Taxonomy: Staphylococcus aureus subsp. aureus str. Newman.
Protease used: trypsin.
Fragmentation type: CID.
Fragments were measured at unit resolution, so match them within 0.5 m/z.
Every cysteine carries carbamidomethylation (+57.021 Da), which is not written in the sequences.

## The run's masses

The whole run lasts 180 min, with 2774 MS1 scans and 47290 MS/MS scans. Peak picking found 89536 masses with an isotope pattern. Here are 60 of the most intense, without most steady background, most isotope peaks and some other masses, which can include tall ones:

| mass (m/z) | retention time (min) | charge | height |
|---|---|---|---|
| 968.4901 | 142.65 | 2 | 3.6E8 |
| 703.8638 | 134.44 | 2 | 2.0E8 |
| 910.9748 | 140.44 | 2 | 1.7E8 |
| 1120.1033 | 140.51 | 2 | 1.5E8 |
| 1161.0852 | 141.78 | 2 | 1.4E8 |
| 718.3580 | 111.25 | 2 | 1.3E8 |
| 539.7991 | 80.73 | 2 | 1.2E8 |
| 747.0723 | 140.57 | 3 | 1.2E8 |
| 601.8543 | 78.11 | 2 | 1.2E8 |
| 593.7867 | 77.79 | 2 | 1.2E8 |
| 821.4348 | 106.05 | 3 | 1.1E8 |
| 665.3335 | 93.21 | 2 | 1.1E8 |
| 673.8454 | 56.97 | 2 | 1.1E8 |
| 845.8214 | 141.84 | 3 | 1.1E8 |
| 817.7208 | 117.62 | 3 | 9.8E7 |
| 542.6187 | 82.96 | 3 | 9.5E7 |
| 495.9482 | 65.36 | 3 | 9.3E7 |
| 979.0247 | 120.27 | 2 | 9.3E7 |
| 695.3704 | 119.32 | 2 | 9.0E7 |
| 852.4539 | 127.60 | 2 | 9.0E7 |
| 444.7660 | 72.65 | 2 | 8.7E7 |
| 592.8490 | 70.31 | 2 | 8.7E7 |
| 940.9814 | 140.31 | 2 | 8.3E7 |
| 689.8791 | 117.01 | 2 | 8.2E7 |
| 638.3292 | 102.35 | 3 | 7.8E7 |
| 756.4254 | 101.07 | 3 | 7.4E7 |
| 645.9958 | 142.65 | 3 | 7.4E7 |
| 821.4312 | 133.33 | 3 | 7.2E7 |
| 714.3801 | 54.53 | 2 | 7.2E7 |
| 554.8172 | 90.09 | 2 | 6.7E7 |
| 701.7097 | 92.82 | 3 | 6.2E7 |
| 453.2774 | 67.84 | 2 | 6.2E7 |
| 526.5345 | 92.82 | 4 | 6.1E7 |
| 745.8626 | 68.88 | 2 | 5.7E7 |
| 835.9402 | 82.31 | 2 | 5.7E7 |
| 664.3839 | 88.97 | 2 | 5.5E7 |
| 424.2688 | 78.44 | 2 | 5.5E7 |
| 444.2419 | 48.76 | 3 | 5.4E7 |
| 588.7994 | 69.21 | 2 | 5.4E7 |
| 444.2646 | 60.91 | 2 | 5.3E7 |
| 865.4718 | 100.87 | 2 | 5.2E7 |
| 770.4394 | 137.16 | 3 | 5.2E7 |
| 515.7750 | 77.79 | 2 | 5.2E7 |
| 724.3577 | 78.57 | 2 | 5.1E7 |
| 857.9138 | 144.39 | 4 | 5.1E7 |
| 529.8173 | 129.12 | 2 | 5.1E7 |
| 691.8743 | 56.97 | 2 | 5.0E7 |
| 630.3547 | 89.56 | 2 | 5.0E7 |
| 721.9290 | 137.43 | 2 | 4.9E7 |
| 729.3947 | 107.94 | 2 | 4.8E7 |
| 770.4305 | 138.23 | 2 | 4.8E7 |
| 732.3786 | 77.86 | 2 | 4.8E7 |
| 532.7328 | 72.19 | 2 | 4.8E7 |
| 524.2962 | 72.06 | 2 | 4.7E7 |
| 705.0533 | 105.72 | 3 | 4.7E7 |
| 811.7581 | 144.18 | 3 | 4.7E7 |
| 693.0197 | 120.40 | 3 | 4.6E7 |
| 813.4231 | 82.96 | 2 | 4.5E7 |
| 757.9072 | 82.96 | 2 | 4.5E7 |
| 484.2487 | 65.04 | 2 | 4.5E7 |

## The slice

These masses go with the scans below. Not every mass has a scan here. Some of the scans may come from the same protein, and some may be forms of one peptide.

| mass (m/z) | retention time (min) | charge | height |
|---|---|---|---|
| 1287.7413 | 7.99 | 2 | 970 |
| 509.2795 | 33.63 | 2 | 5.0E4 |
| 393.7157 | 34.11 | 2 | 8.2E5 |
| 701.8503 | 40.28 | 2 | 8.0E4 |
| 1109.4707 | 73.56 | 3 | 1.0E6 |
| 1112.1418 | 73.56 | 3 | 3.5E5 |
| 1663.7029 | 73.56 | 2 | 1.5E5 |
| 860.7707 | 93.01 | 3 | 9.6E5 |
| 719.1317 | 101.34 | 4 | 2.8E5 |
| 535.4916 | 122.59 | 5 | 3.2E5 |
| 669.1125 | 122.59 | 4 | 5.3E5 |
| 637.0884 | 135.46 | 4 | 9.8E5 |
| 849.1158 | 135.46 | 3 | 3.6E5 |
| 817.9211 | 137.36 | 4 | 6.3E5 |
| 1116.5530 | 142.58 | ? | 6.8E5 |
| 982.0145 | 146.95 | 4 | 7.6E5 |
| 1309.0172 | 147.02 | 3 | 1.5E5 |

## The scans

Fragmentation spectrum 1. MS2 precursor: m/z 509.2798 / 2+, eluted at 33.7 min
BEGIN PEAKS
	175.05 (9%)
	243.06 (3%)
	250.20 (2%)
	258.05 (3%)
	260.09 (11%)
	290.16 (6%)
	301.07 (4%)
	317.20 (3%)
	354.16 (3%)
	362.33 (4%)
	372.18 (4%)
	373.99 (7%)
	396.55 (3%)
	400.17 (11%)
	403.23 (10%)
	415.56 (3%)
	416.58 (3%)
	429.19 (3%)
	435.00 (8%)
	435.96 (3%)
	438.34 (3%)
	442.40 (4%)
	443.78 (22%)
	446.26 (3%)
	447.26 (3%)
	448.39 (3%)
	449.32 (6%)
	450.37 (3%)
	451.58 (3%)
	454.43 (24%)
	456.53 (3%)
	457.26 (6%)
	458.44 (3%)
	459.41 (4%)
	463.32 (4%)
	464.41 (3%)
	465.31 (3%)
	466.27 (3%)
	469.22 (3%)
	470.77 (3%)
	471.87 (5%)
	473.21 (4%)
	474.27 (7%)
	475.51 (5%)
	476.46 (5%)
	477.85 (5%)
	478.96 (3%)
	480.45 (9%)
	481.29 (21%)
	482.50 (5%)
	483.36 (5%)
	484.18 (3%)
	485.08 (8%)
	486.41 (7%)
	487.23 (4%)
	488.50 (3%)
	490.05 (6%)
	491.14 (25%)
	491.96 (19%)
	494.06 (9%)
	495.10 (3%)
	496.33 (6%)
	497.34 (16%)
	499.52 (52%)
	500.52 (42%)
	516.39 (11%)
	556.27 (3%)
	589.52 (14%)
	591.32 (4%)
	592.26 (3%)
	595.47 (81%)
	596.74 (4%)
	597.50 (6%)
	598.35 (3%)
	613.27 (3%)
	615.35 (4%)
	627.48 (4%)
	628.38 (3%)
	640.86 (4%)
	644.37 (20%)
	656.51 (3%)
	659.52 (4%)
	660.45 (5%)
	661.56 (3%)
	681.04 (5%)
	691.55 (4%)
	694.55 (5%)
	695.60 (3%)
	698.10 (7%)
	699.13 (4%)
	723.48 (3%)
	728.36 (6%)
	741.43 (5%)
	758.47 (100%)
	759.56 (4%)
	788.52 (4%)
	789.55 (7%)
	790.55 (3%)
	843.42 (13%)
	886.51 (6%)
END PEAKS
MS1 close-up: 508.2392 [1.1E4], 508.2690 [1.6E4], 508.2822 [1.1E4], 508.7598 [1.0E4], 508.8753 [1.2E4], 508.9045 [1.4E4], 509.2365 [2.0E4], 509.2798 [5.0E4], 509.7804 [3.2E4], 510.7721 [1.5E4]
Shortlist:
1. MKNQLIDR, probability 0.99
Protein: Peptidase T (pepT, A6QF52)
Labelled peaks:
175.05: y1
290.16: y2
403.23: y3
516.39: y4
644.37: y5
758.47: y6
886.51: y7
443.78: y7++
260.09: b2
615.35: b5
728.36: b6
843.42: b7
741.43: y6-NH3
759.56: y6 iso1

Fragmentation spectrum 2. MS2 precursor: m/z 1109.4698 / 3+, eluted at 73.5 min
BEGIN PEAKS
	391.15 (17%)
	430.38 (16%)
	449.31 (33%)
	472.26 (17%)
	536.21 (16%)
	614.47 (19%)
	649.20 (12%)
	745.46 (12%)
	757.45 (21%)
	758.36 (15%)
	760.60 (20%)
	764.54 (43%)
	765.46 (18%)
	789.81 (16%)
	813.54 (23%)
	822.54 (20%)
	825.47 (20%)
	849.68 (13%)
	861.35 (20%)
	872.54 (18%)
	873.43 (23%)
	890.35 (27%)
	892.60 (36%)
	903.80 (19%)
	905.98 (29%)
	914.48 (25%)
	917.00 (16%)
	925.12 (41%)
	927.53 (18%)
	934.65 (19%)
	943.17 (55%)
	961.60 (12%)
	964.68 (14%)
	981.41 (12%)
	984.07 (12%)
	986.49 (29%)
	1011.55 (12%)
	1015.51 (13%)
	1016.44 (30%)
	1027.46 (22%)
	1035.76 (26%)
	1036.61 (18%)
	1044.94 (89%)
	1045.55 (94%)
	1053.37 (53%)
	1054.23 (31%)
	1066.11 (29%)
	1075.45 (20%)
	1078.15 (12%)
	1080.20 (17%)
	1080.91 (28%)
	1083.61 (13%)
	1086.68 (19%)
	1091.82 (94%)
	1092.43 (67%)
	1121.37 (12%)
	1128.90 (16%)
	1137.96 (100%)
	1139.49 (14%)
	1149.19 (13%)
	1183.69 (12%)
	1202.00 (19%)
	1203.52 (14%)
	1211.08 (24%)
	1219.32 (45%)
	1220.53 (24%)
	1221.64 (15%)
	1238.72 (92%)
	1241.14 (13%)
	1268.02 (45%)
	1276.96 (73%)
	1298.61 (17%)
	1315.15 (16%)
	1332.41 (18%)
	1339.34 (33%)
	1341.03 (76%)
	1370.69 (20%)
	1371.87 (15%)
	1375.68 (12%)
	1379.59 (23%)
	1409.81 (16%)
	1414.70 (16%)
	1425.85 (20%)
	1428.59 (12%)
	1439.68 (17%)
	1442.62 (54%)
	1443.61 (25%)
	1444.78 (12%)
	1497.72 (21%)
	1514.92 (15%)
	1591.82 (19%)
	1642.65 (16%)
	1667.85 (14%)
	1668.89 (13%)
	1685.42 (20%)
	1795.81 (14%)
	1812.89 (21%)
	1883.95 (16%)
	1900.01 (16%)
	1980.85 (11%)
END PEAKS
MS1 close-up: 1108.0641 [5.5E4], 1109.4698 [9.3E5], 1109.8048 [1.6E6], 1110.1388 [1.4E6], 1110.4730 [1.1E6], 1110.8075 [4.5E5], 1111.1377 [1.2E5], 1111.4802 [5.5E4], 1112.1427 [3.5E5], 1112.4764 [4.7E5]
Shortlist:
1. QQNEFQDYGQGFGGQQSGQNNSYNNSSNTK, probability 0.99
Protein: Single-stranded DNA-binding protein (NWMN_0358, A0A0H3K684)
Labelled peaks:
449.31: y4
536.21: y5
764.54: y7
927.53: y8
1370.69: y12
1642.65: y15
914.48: y17++
943.17: y18++
1016.44: y19++
1044.94: y20++
1137.96: y22++
1219.32: y23++
1276.96: y24++
1341.03: y25++
890.35: b7
1053.37: b8
1238.72: b10
1442.62: b12
1812.89: b16
1900.01: b17
1339.34: b24++
1439.68: b26++
1497.72: y14-NH3
757.45: b6-H2O
873.43: b7-NH3
1092.43: b9-H2O
472.26: a4
765.46: y7 iso1
1054.23: b8 iso1
1371.87: y12 iso1
1443.61: b12 iso1

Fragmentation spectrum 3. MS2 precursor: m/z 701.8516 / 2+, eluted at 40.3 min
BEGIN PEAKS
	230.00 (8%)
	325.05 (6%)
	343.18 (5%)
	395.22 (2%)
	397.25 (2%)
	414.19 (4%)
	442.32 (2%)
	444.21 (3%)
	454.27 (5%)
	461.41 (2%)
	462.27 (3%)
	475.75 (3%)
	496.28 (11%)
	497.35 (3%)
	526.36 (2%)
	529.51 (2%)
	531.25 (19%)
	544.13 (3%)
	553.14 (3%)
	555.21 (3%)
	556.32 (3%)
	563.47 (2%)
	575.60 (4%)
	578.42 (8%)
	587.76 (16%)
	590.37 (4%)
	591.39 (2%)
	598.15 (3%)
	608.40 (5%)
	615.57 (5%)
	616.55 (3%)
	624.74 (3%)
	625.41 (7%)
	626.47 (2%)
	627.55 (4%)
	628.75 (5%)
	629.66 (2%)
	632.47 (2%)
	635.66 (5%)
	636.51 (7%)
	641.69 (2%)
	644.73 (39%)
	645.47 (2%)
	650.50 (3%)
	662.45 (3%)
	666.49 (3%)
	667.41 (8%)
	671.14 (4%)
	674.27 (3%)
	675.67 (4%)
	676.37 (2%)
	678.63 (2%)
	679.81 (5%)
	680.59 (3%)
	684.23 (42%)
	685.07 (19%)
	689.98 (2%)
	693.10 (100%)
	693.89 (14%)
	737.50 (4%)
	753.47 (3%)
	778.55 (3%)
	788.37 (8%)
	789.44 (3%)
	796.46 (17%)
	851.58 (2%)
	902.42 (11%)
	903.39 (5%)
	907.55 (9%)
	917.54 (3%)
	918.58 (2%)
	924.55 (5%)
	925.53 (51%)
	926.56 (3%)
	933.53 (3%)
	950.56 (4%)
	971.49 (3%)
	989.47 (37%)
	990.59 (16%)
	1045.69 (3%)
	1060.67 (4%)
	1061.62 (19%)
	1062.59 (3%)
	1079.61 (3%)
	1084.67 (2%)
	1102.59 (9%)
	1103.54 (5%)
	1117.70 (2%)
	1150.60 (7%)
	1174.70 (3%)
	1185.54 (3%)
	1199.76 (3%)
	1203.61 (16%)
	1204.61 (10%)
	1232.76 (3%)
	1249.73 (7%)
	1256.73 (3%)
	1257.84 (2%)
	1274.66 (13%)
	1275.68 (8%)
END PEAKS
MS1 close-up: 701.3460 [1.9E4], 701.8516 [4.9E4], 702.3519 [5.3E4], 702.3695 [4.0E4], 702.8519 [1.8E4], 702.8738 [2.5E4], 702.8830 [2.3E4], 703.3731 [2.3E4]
Shortlist:
1. KATISNYETGYR, probability 0.99
Protein: Phage cI-like repressor (NWMN_0994, A0A0H3K845)
Labelled peaks:
395.22: y3
496.28: y4
625.41: y5
788.37: y6
902.42: y7
989.47: y8
1102.59: y9
1203.61: y10
1274.66: y11
778.55: b7
907.55: b8
971.49: y8-H2O
1185.54: y10-H2O
1256.73: y11-H2O
397.25: b4-NH3
693.10: precursor-H2O++
497.35: y4 iso1
626.47: y5 iso1
789.44: y6 iso1
903.39: y7 iso1
990.59: y8 iso1
1103.54: y9 iso1
1204.61: y10 iso1
1257.84: y11-H2O iso1
1275.68: y11 iso1

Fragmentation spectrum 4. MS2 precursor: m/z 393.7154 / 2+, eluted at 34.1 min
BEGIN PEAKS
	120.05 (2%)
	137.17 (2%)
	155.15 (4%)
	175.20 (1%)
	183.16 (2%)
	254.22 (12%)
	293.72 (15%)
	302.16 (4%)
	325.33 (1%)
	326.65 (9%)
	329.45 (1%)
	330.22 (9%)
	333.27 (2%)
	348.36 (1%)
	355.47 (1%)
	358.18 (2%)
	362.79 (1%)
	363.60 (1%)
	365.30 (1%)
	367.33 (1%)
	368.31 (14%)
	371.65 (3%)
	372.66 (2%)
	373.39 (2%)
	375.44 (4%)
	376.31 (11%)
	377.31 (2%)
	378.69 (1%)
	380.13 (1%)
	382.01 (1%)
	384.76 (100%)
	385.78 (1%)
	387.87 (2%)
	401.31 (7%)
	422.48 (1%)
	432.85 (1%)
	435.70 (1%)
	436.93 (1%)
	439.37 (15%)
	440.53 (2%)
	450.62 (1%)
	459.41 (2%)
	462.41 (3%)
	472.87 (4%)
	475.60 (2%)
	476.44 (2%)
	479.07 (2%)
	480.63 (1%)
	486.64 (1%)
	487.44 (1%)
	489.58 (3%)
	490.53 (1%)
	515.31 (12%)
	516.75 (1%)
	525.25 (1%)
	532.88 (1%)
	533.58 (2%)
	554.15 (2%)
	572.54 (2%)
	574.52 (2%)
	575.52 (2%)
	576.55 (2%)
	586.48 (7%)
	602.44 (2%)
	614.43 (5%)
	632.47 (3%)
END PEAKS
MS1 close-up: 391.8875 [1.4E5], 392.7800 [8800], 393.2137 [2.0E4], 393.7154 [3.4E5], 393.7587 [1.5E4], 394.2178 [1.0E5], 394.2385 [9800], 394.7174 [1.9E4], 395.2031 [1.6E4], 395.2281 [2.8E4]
Shortlist: no confident match

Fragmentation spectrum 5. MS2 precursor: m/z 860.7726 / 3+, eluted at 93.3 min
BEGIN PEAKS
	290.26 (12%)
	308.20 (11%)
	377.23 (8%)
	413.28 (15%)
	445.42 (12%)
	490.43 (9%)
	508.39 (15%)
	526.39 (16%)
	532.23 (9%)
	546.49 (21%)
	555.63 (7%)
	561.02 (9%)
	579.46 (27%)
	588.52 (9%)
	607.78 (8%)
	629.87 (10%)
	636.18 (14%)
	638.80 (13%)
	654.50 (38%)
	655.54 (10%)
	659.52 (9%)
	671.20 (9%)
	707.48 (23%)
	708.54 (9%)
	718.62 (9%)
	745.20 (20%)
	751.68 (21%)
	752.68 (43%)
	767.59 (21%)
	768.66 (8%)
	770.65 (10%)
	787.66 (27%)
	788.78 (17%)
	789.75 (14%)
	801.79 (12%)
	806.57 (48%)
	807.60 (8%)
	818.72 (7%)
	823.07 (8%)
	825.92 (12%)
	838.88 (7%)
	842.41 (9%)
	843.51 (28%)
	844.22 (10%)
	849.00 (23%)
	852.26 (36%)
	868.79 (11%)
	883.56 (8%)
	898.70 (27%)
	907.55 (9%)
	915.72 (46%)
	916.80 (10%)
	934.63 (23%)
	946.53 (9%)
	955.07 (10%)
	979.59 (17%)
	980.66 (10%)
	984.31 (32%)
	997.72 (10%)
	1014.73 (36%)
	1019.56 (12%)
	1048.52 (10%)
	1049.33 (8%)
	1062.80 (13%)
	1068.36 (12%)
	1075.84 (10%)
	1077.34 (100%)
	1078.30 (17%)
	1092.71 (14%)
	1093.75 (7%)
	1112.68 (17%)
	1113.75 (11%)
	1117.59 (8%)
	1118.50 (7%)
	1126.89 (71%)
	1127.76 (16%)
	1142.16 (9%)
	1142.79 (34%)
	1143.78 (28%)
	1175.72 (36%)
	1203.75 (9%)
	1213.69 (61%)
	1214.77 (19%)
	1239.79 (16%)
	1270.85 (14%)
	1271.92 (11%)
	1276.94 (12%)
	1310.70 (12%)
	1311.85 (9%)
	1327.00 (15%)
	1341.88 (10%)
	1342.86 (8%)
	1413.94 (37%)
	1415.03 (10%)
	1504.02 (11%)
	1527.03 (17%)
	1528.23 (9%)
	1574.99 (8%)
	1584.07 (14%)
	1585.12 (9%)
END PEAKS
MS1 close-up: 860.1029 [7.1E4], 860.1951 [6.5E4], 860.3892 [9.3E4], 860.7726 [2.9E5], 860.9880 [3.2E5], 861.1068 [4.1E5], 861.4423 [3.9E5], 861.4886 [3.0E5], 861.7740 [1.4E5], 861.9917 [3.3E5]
Shortlist:
1. GGTIVGEHEVLFAGTDETIQITHR, probability 0.99
Protein: 4-hydroxy-tetrahydrodipicolinate reductase (dapB, A6QGU7)
Labelled peaks:
413.28: y3
526.39: y4
654.50: y5
767.59: y6
868.79: y7
997.72: y8
1112.68: y9
1213.69: y10
1270.85: y11
1341.88: y12
745.20: y13++
801.79: y14++
915.72: y16++
984.31: y17++
1048.52: y18++
1077.34: y19++
718.62: y19+++
1126.89: y20++
823.07: y22+++
979.59: b10
1092.71: b11
1239.79: b12
1310.70: b13
907.55: b18++
1203.75: b23++
508.39: y4-H2O
898.70: b18-H2O++
751.68: y20+++ or b8
655.54: y5 iso1
768.66: y6 iso1
980.66: b10 iso1
1093.75: b11 iso1
1113.75: y9 iso1
1214.77: y10 iso1
1271.92: y11 iso1
1311.85: b13 iso1
1342.86: y12 iso1

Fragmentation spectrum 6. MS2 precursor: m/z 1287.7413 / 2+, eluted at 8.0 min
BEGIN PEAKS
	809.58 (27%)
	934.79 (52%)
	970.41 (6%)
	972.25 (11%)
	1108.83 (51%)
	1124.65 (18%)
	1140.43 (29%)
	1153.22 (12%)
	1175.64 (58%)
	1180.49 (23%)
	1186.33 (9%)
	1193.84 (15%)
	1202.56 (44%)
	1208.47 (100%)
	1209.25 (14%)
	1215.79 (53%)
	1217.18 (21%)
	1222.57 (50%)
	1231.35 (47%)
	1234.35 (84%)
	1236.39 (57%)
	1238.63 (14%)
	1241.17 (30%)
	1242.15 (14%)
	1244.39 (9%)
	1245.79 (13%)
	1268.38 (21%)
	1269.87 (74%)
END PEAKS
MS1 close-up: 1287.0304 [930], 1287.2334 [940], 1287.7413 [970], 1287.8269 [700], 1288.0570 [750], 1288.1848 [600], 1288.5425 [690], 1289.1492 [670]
Shortlist: unknown

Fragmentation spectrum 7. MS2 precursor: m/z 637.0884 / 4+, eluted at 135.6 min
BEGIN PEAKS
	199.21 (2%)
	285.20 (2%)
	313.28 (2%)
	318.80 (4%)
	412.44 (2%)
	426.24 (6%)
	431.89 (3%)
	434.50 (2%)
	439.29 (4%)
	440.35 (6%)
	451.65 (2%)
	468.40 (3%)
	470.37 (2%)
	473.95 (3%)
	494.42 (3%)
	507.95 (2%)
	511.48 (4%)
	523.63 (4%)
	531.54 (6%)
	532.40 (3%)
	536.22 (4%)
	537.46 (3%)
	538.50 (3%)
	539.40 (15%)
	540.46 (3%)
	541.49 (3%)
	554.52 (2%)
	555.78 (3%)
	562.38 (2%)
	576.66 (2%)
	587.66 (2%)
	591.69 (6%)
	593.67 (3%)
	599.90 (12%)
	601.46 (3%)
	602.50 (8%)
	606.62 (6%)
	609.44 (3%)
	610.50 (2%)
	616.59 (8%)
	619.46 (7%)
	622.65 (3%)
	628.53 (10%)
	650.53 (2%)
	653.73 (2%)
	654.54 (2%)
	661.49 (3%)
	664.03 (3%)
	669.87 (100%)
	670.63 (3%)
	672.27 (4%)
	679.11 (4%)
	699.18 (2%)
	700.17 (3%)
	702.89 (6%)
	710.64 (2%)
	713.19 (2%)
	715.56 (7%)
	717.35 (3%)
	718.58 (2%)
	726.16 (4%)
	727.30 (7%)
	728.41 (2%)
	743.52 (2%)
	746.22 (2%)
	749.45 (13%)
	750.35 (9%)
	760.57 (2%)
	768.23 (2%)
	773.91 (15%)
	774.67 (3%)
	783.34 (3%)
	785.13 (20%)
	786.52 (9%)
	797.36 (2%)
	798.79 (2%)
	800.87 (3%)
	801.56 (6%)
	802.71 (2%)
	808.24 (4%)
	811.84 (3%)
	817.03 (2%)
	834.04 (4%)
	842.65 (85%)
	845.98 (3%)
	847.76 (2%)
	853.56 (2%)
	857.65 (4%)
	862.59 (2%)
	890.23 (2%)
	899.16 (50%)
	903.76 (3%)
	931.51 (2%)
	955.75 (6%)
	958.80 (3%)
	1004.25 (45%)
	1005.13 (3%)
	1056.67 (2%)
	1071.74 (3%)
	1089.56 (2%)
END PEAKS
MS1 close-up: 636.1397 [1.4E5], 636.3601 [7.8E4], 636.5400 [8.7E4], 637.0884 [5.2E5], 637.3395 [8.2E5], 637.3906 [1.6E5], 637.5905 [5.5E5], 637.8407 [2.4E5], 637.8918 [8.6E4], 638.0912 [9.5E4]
Shortlist:
1. ILAAAVPLLDDFDIELTEAHHNK, probability 0.99
Protein: 4-hydroxy-tetrahydrodipicolinate reductase (dapB, A6QGU7)
Labelled peaks:
785.13: y13++
842.65: y14++
899.16: y15++
599.90: y15+++
1004.25: y17++
669.87: y17+++
773.91: y21+++
440.35: b5
539.40: b6
749.45: b8
540.46: b6 iso1

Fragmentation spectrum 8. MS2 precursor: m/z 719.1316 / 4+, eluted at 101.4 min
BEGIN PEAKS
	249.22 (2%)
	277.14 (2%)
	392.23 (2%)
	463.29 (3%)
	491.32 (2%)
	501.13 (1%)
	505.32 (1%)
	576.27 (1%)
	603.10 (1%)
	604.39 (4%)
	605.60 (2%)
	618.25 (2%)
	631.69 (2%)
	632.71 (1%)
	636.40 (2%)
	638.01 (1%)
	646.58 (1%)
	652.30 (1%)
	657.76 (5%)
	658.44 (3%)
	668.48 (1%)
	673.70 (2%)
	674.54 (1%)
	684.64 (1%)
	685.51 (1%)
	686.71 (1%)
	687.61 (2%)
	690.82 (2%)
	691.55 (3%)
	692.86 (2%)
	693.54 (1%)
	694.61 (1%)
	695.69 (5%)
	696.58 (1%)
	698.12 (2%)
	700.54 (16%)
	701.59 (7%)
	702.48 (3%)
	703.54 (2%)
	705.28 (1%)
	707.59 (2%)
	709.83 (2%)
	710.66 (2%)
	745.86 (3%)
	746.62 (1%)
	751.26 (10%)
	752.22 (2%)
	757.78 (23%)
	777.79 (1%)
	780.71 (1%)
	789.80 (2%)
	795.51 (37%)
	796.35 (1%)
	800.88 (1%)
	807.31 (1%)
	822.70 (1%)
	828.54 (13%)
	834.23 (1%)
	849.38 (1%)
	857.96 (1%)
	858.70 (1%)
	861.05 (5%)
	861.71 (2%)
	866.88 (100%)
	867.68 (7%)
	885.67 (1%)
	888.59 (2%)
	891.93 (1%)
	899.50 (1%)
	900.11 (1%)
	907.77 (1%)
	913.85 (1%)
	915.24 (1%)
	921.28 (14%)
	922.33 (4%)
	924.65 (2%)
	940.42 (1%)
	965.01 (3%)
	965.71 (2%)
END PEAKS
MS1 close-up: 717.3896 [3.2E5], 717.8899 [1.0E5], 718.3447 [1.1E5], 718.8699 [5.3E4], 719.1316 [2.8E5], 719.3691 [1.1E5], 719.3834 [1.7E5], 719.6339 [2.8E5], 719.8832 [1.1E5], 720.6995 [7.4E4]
Shortlist:
1. LYDVIVSLKENVTPVYDRHELNEK, probability 0.99
Protein: 4-hydroxy-tetrahydrodipicolinate reductase (dapB, A6QGU7)
Labelled peaks:
700.54: y11++
757.78: y19+++
795.51: y20+++
828.54: y21+++
392.23: b3
604.39: b5
687.61: b12++
751.26: y12++ or y6-H2O
866.88: b22+++ or y22+++

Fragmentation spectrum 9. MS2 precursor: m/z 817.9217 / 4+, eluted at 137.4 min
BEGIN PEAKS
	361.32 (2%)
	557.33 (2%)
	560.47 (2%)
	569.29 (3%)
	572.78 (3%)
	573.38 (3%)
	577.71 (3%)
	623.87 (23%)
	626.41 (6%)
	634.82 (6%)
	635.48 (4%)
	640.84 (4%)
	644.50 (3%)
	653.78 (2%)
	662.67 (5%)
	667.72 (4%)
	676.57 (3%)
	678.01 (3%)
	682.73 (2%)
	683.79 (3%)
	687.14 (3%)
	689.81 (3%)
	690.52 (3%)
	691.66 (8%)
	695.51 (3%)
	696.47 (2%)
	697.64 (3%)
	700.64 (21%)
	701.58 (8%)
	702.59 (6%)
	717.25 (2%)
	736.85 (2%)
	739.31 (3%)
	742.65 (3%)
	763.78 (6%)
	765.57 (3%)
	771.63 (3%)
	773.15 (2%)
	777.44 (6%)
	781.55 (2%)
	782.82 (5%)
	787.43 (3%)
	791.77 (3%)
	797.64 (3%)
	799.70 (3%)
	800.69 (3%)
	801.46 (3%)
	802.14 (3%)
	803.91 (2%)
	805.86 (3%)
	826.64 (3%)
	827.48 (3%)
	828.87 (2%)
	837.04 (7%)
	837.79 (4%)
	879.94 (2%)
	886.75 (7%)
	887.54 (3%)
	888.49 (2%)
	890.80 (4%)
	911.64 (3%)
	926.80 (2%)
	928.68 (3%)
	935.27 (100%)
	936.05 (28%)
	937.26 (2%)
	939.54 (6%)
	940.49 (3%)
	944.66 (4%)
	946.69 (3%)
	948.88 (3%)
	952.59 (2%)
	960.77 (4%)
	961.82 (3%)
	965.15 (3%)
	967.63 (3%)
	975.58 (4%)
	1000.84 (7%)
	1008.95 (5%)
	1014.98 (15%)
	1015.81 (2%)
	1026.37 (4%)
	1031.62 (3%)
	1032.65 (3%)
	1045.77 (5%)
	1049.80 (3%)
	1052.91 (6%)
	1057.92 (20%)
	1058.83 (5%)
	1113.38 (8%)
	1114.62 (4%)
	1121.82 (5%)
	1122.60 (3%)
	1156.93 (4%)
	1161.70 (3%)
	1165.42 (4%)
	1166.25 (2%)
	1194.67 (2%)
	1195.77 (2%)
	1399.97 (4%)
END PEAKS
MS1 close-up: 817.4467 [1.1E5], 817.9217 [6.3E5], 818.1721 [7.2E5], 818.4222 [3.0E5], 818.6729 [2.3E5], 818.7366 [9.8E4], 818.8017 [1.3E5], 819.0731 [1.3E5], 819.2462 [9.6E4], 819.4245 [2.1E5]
Shortlist:
1. LLNKLDELSQNMPVFFSANMSYGVHALTK with an M+1 precursor, probability 0.90
2. LLNKLDELSQNMPVFFSAN(+0.98)MSYGVHALTK, probability 0.05
A deamidated peptide is hard to tell from a heavier isotope of the unmodified one.
Protein: 4-hydroxy-tetrahydrodipicolinate reductase (dapB, A6QGU7)
Labelled peaks, taking the likeliest candidate:
361.32: y3
569.29: y5
975.58: y9
935.27: y17++
623.87: y17+++
1057.92: y19++
1014.98: y27+++
939.54: b8
700.64: b12++
940.49: b8 iso1

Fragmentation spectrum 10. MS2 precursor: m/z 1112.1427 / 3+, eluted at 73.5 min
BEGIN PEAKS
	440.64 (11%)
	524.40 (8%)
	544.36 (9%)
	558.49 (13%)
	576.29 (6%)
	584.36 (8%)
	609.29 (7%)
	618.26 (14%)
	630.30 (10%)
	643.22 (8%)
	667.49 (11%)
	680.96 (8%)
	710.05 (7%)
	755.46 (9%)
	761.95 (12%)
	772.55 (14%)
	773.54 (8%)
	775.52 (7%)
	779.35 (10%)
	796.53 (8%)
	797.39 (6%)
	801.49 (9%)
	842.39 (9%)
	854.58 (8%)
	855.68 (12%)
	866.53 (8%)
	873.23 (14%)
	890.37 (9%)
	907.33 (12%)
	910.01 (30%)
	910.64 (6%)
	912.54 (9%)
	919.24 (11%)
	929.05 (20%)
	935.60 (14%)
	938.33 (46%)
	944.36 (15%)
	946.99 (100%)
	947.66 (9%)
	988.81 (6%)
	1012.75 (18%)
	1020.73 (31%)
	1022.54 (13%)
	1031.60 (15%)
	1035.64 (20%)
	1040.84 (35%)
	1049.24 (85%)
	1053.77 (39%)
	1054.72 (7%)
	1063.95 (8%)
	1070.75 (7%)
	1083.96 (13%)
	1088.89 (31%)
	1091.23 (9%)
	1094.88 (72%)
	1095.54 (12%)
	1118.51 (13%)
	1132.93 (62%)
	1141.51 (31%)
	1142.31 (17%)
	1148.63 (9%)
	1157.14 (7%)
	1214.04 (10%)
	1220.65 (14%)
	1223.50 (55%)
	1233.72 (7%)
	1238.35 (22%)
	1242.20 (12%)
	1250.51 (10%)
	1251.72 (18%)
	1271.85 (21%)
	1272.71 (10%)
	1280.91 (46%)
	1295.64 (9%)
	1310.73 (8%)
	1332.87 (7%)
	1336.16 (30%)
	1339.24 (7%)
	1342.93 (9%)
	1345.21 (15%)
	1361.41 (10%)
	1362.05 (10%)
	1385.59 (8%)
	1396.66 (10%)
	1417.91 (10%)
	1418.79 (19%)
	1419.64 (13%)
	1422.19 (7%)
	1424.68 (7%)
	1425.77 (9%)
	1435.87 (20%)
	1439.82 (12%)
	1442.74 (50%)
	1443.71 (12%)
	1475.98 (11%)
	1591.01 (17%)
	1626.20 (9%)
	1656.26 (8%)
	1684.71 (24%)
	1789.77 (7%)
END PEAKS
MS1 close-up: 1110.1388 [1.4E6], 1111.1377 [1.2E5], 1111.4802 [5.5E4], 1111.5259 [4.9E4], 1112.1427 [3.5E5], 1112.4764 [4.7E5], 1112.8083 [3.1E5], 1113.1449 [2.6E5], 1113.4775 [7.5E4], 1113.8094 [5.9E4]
Against scan 2, the neutral mass is about 8.02 Da heavier. The peaks in common include scan 2's b8, b12, b24++ and b26++. Shifted by that mass, divided by the ion's charge: scan 2's y5 to 544.36, y7 to 772.55, y8 to 935.60, y18++ to 946.99, y19++ to 1020.73.
Shortlist:
1. QQNEFQDYGQGFGGQQSGQNNSYNNSSNTK(+8.01), probability 0.99
Protein: Single-stranded DNA-binding protein (NWMN_0358, A0A0H3K684)
Labelled peaks:
544.36: y5
772.55: y7
935.60: y8
1022.54: y9
1250.51: y11
1435.87: y13
761.95: y14++
946.99: y18++
1020.73: y19++
1049.24: y20++
1141.51: y22++
1223.50: y23++
1280.91: y24++
775.52: b6
1053.77: b8
1295.64: b11
1442.74: b12
1684.71: b15
907.33: b16++
1157.14: b21++
1339.24: b24++
1439.82: b26++
1591.01: b29++
755.46: y7-NH3
1233.72: y11-NH3
1271.85: y24-H2O++
630.30: b5-NH3
1035.64: b8-H2O
1220.65: b10-H2O
1424.68: b12-H2O
1425.77: b12-NH3
1091.23: b20-H2O++
890.37: b7 or y16++
773.54: y7 iso1
1054.72: b8 iso1
1443.71: b12 iso1

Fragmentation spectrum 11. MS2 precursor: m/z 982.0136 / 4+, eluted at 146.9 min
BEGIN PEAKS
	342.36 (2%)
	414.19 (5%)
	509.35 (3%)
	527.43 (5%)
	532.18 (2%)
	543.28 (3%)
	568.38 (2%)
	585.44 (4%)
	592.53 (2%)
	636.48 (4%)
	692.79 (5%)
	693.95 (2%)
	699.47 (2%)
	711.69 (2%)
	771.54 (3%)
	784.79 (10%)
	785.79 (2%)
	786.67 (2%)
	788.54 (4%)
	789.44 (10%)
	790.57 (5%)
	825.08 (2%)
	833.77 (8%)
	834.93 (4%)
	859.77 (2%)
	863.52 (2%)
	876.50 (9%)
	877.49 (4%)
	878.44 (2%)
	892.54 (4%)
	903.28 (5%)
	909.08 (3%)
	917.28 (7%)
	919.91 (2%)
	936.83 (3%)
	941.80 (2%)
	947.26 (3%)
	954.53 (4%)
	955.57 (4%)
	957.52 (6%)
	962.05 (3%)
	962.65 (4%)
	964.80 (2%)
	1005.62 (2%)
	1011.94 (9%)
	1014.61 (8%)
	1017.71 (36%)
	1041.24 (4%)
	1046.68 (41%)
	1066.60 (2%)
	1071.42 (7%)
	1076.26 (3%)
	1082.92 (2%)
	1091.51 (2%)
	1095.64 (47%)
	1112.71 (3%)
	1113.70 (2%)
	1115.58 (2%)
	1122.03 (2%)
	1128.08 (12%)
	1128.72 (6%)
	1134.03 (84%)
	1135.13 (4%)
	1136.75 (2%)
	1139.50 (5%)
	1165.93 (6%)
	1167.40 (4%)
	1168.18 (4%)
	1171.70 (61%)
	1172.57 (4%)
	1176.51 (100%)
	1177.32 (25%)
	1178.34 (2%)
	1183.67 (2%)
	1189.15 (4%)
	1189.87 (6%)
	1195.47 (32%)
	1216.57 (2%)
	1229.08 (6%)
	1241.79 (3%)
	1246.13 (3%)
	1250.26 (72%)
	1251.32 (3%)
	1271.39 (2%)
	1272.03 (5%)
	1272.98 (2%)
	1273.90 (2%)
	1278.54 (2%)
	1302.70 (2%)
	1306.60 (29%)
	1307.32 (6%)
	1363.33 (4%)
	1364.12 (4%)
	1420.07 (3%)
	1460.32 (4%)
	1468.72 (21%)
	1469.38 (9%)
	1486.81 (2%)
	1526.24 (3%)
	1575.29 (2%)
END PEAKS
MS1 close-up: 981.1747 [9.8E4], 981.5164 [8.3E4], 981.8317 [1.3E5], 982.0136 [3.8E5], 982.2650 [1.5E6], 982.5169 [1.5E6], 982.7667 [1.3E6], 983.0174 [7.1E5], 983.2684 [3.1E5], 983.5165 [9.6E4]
Shortlist:
1. GADVAIDFSNPNLLFPLLDEDFHLPLVVATTGEKEK, probability 0.99
Protein: 4-hydroxy-tetrahydrodipicolinate reductase (dapB, A6QGU7)
Labelled peaks:
863.52: y8
962.65: y9
1014.61: y18++
1176.51: y21++
784.79: y21+++
833.77: y22+++
1306.60: y23++
1468.72: y26++
1017.71: y27+++
1046.68: y28+++
1095.64: y29+++
1134.03: y30+++
1171.70: y31+++
414.19: b5
527.43: b6
789.44: b8
876.50: b9
509.35: b6-H2O
790.57: b8 iso1
877.49: b9 iso1

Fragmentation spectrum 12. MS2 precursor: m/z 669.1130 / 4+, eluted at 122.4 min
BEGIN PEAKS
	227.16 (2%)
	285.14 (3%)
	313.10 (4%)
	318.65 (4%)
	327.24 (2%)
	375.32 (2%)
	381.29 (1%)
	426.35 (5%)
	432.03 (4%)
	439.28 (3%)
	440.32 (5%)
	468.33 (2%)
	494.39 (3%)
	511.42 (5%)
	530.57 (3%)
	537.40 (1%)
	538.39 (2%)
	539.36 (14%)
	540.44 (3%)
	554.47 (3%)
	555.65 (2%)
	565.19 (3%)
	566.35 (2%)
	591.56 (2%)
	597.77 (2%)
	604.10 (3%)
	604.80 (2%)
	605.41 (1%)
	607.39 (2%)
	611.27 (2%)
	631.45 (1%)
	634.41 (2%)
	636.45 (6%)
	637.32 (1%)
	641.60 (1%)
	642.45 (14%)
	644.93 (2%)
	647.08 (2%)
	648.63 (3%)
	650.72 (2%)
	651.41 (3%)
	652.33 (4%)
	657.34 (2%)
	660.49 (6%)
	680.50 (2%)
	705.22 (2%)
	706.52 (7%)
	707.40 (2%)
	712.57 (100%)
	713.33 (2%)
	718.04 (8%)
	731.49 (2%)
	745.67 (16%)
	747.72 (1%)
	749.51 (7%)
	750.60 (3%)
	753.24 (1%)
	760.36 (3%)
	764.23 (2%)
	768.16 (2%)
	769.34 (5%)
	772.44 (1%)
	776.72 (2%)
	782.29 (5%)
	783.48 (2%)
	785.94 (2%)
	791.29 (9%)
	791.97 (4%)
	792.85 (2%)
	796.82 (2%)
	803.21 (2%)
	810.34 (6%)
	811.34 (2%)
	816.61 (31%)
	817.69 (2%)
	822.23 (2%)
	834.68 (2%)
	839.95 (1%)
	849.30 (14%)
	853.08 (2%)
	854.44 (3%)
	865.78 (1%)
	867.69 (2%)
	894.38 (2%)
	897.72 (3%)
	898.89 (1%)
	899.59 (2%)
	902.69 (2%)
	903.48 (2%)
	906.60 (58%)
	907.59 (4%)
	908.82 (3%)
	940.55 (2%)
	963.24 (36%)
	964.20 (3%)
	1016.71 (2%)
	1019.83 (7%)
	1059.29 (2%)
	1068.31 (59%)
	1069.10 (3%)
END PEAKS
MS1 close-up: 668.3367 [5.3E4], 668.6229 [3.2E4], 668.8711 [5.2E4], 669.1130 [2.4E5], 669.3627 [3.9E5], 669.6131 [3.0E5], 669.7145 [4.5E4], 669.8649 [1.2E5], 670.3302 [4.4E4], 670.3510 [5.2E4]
Relative to scan 7, this peptide measures about 128.10 Da heavier. Recurring here: that scan's b5, b6 and b8. Moved by the same mass, divided by the ion's charge: that scan's y13++ to 849.30 (y14++ here), y14++ to 906.60 (y15++ here), y15++ to 963.24 (y16++ here), y15+++ to 642.45 (y16+++ here), y17++ to 1068.31 (y18++ here).
Shortlist:
1. ILAAAVPLLDDFDIELTEAHHNKK, probability 0.99
Protein: 4-hydroxy-tetrahydrodipicolinate reductase (dapB, A6QGU7)
Labelled peaks:
718.04: y12++
791.29: y13++
849.30: y14++
906.60: y15++
963.24: y16++
642.45: y16+++
1068.31: y18++
712.57: y18+++
745.67: y19+++
816.61: y22+++
440.32: b5
539.36: b6
636.45: b7
749.51: b8
540.44: b6 iso1
637.32: b7 iso1
750.60: b8 iso1

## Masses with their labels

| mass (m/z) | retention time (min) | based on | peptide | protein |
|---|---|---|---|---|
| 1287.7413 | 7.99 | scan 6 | no label | - |
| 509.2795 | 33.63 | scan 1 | MKNQLIDR | pepT |
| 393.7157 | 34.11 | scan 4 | no label | - |
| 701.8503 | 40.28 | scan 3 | KATISNYETGYR | Phage cI-like repressor (A0A0H3K845) |
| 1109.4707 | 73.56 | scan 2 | QQNEFQDYGQGFGGQQSGQNNSYNNSSNTK | Single-stranded DNA-binding protein (A0A0H3K684) |
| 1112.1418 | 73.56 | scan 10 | QQNEFQDYGQGFGGQQSGQNNSYNNSSNTK(+8.01) | Single-stranded DNA-binding protein (A0A0H3K684) |
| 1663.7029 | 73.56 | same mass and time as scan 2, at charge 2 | QQNEFQDYGQGFGGQQSGQNNSYNNSSNTK | Single-stranded DNA-binding protein (A0A0H3K684) |
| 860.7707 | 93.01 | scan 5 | GGTIVGEHEVLFAGTDETIQITHR | dapB |
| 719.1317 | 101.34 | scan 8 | LYDVIVSLKENVTPVYDRHELNEK | dapB |
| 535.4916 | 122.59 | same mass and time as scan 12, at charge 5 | ILAAAVPLLDDFDIELTEAHHNKK | dapB |
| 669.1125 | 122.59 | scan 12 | ILAAAVPLLDDFDIELTEAHHNKK | dapB |
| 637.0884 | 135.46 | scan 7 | ILAAAVPLLDDFDIELTEAHHNK | dapB |
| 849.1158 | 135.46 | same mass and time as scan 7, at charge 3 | ILAAAVPLLDDFDIELTEAHHNK | dapB |
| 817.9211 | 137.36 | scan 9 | LLNKLDELSQNMPVFFSANMSYGVHALTK with an M+1 precursor | dapB |
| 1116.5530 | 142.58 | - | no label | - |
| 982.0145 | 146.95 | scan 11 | GADVAIDFSNPNLLFPLLDEDFHLPLVVATTGEKEK | dapB |
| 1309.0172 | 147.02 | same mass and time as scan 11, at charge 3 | GADVAIDFSNPNLLFPLLDEDFHLPLVVATTGEKEK | dapB |

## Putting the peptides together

- Scans 5, 7, 8, 9, 11 and 12: 6 peptides of 4-hydroxy-tetrahydrodipicolinate reductase (dapB, A6QGU7). These scans cover residues 51-139, 150-173 and 186-209 of its 240 residues.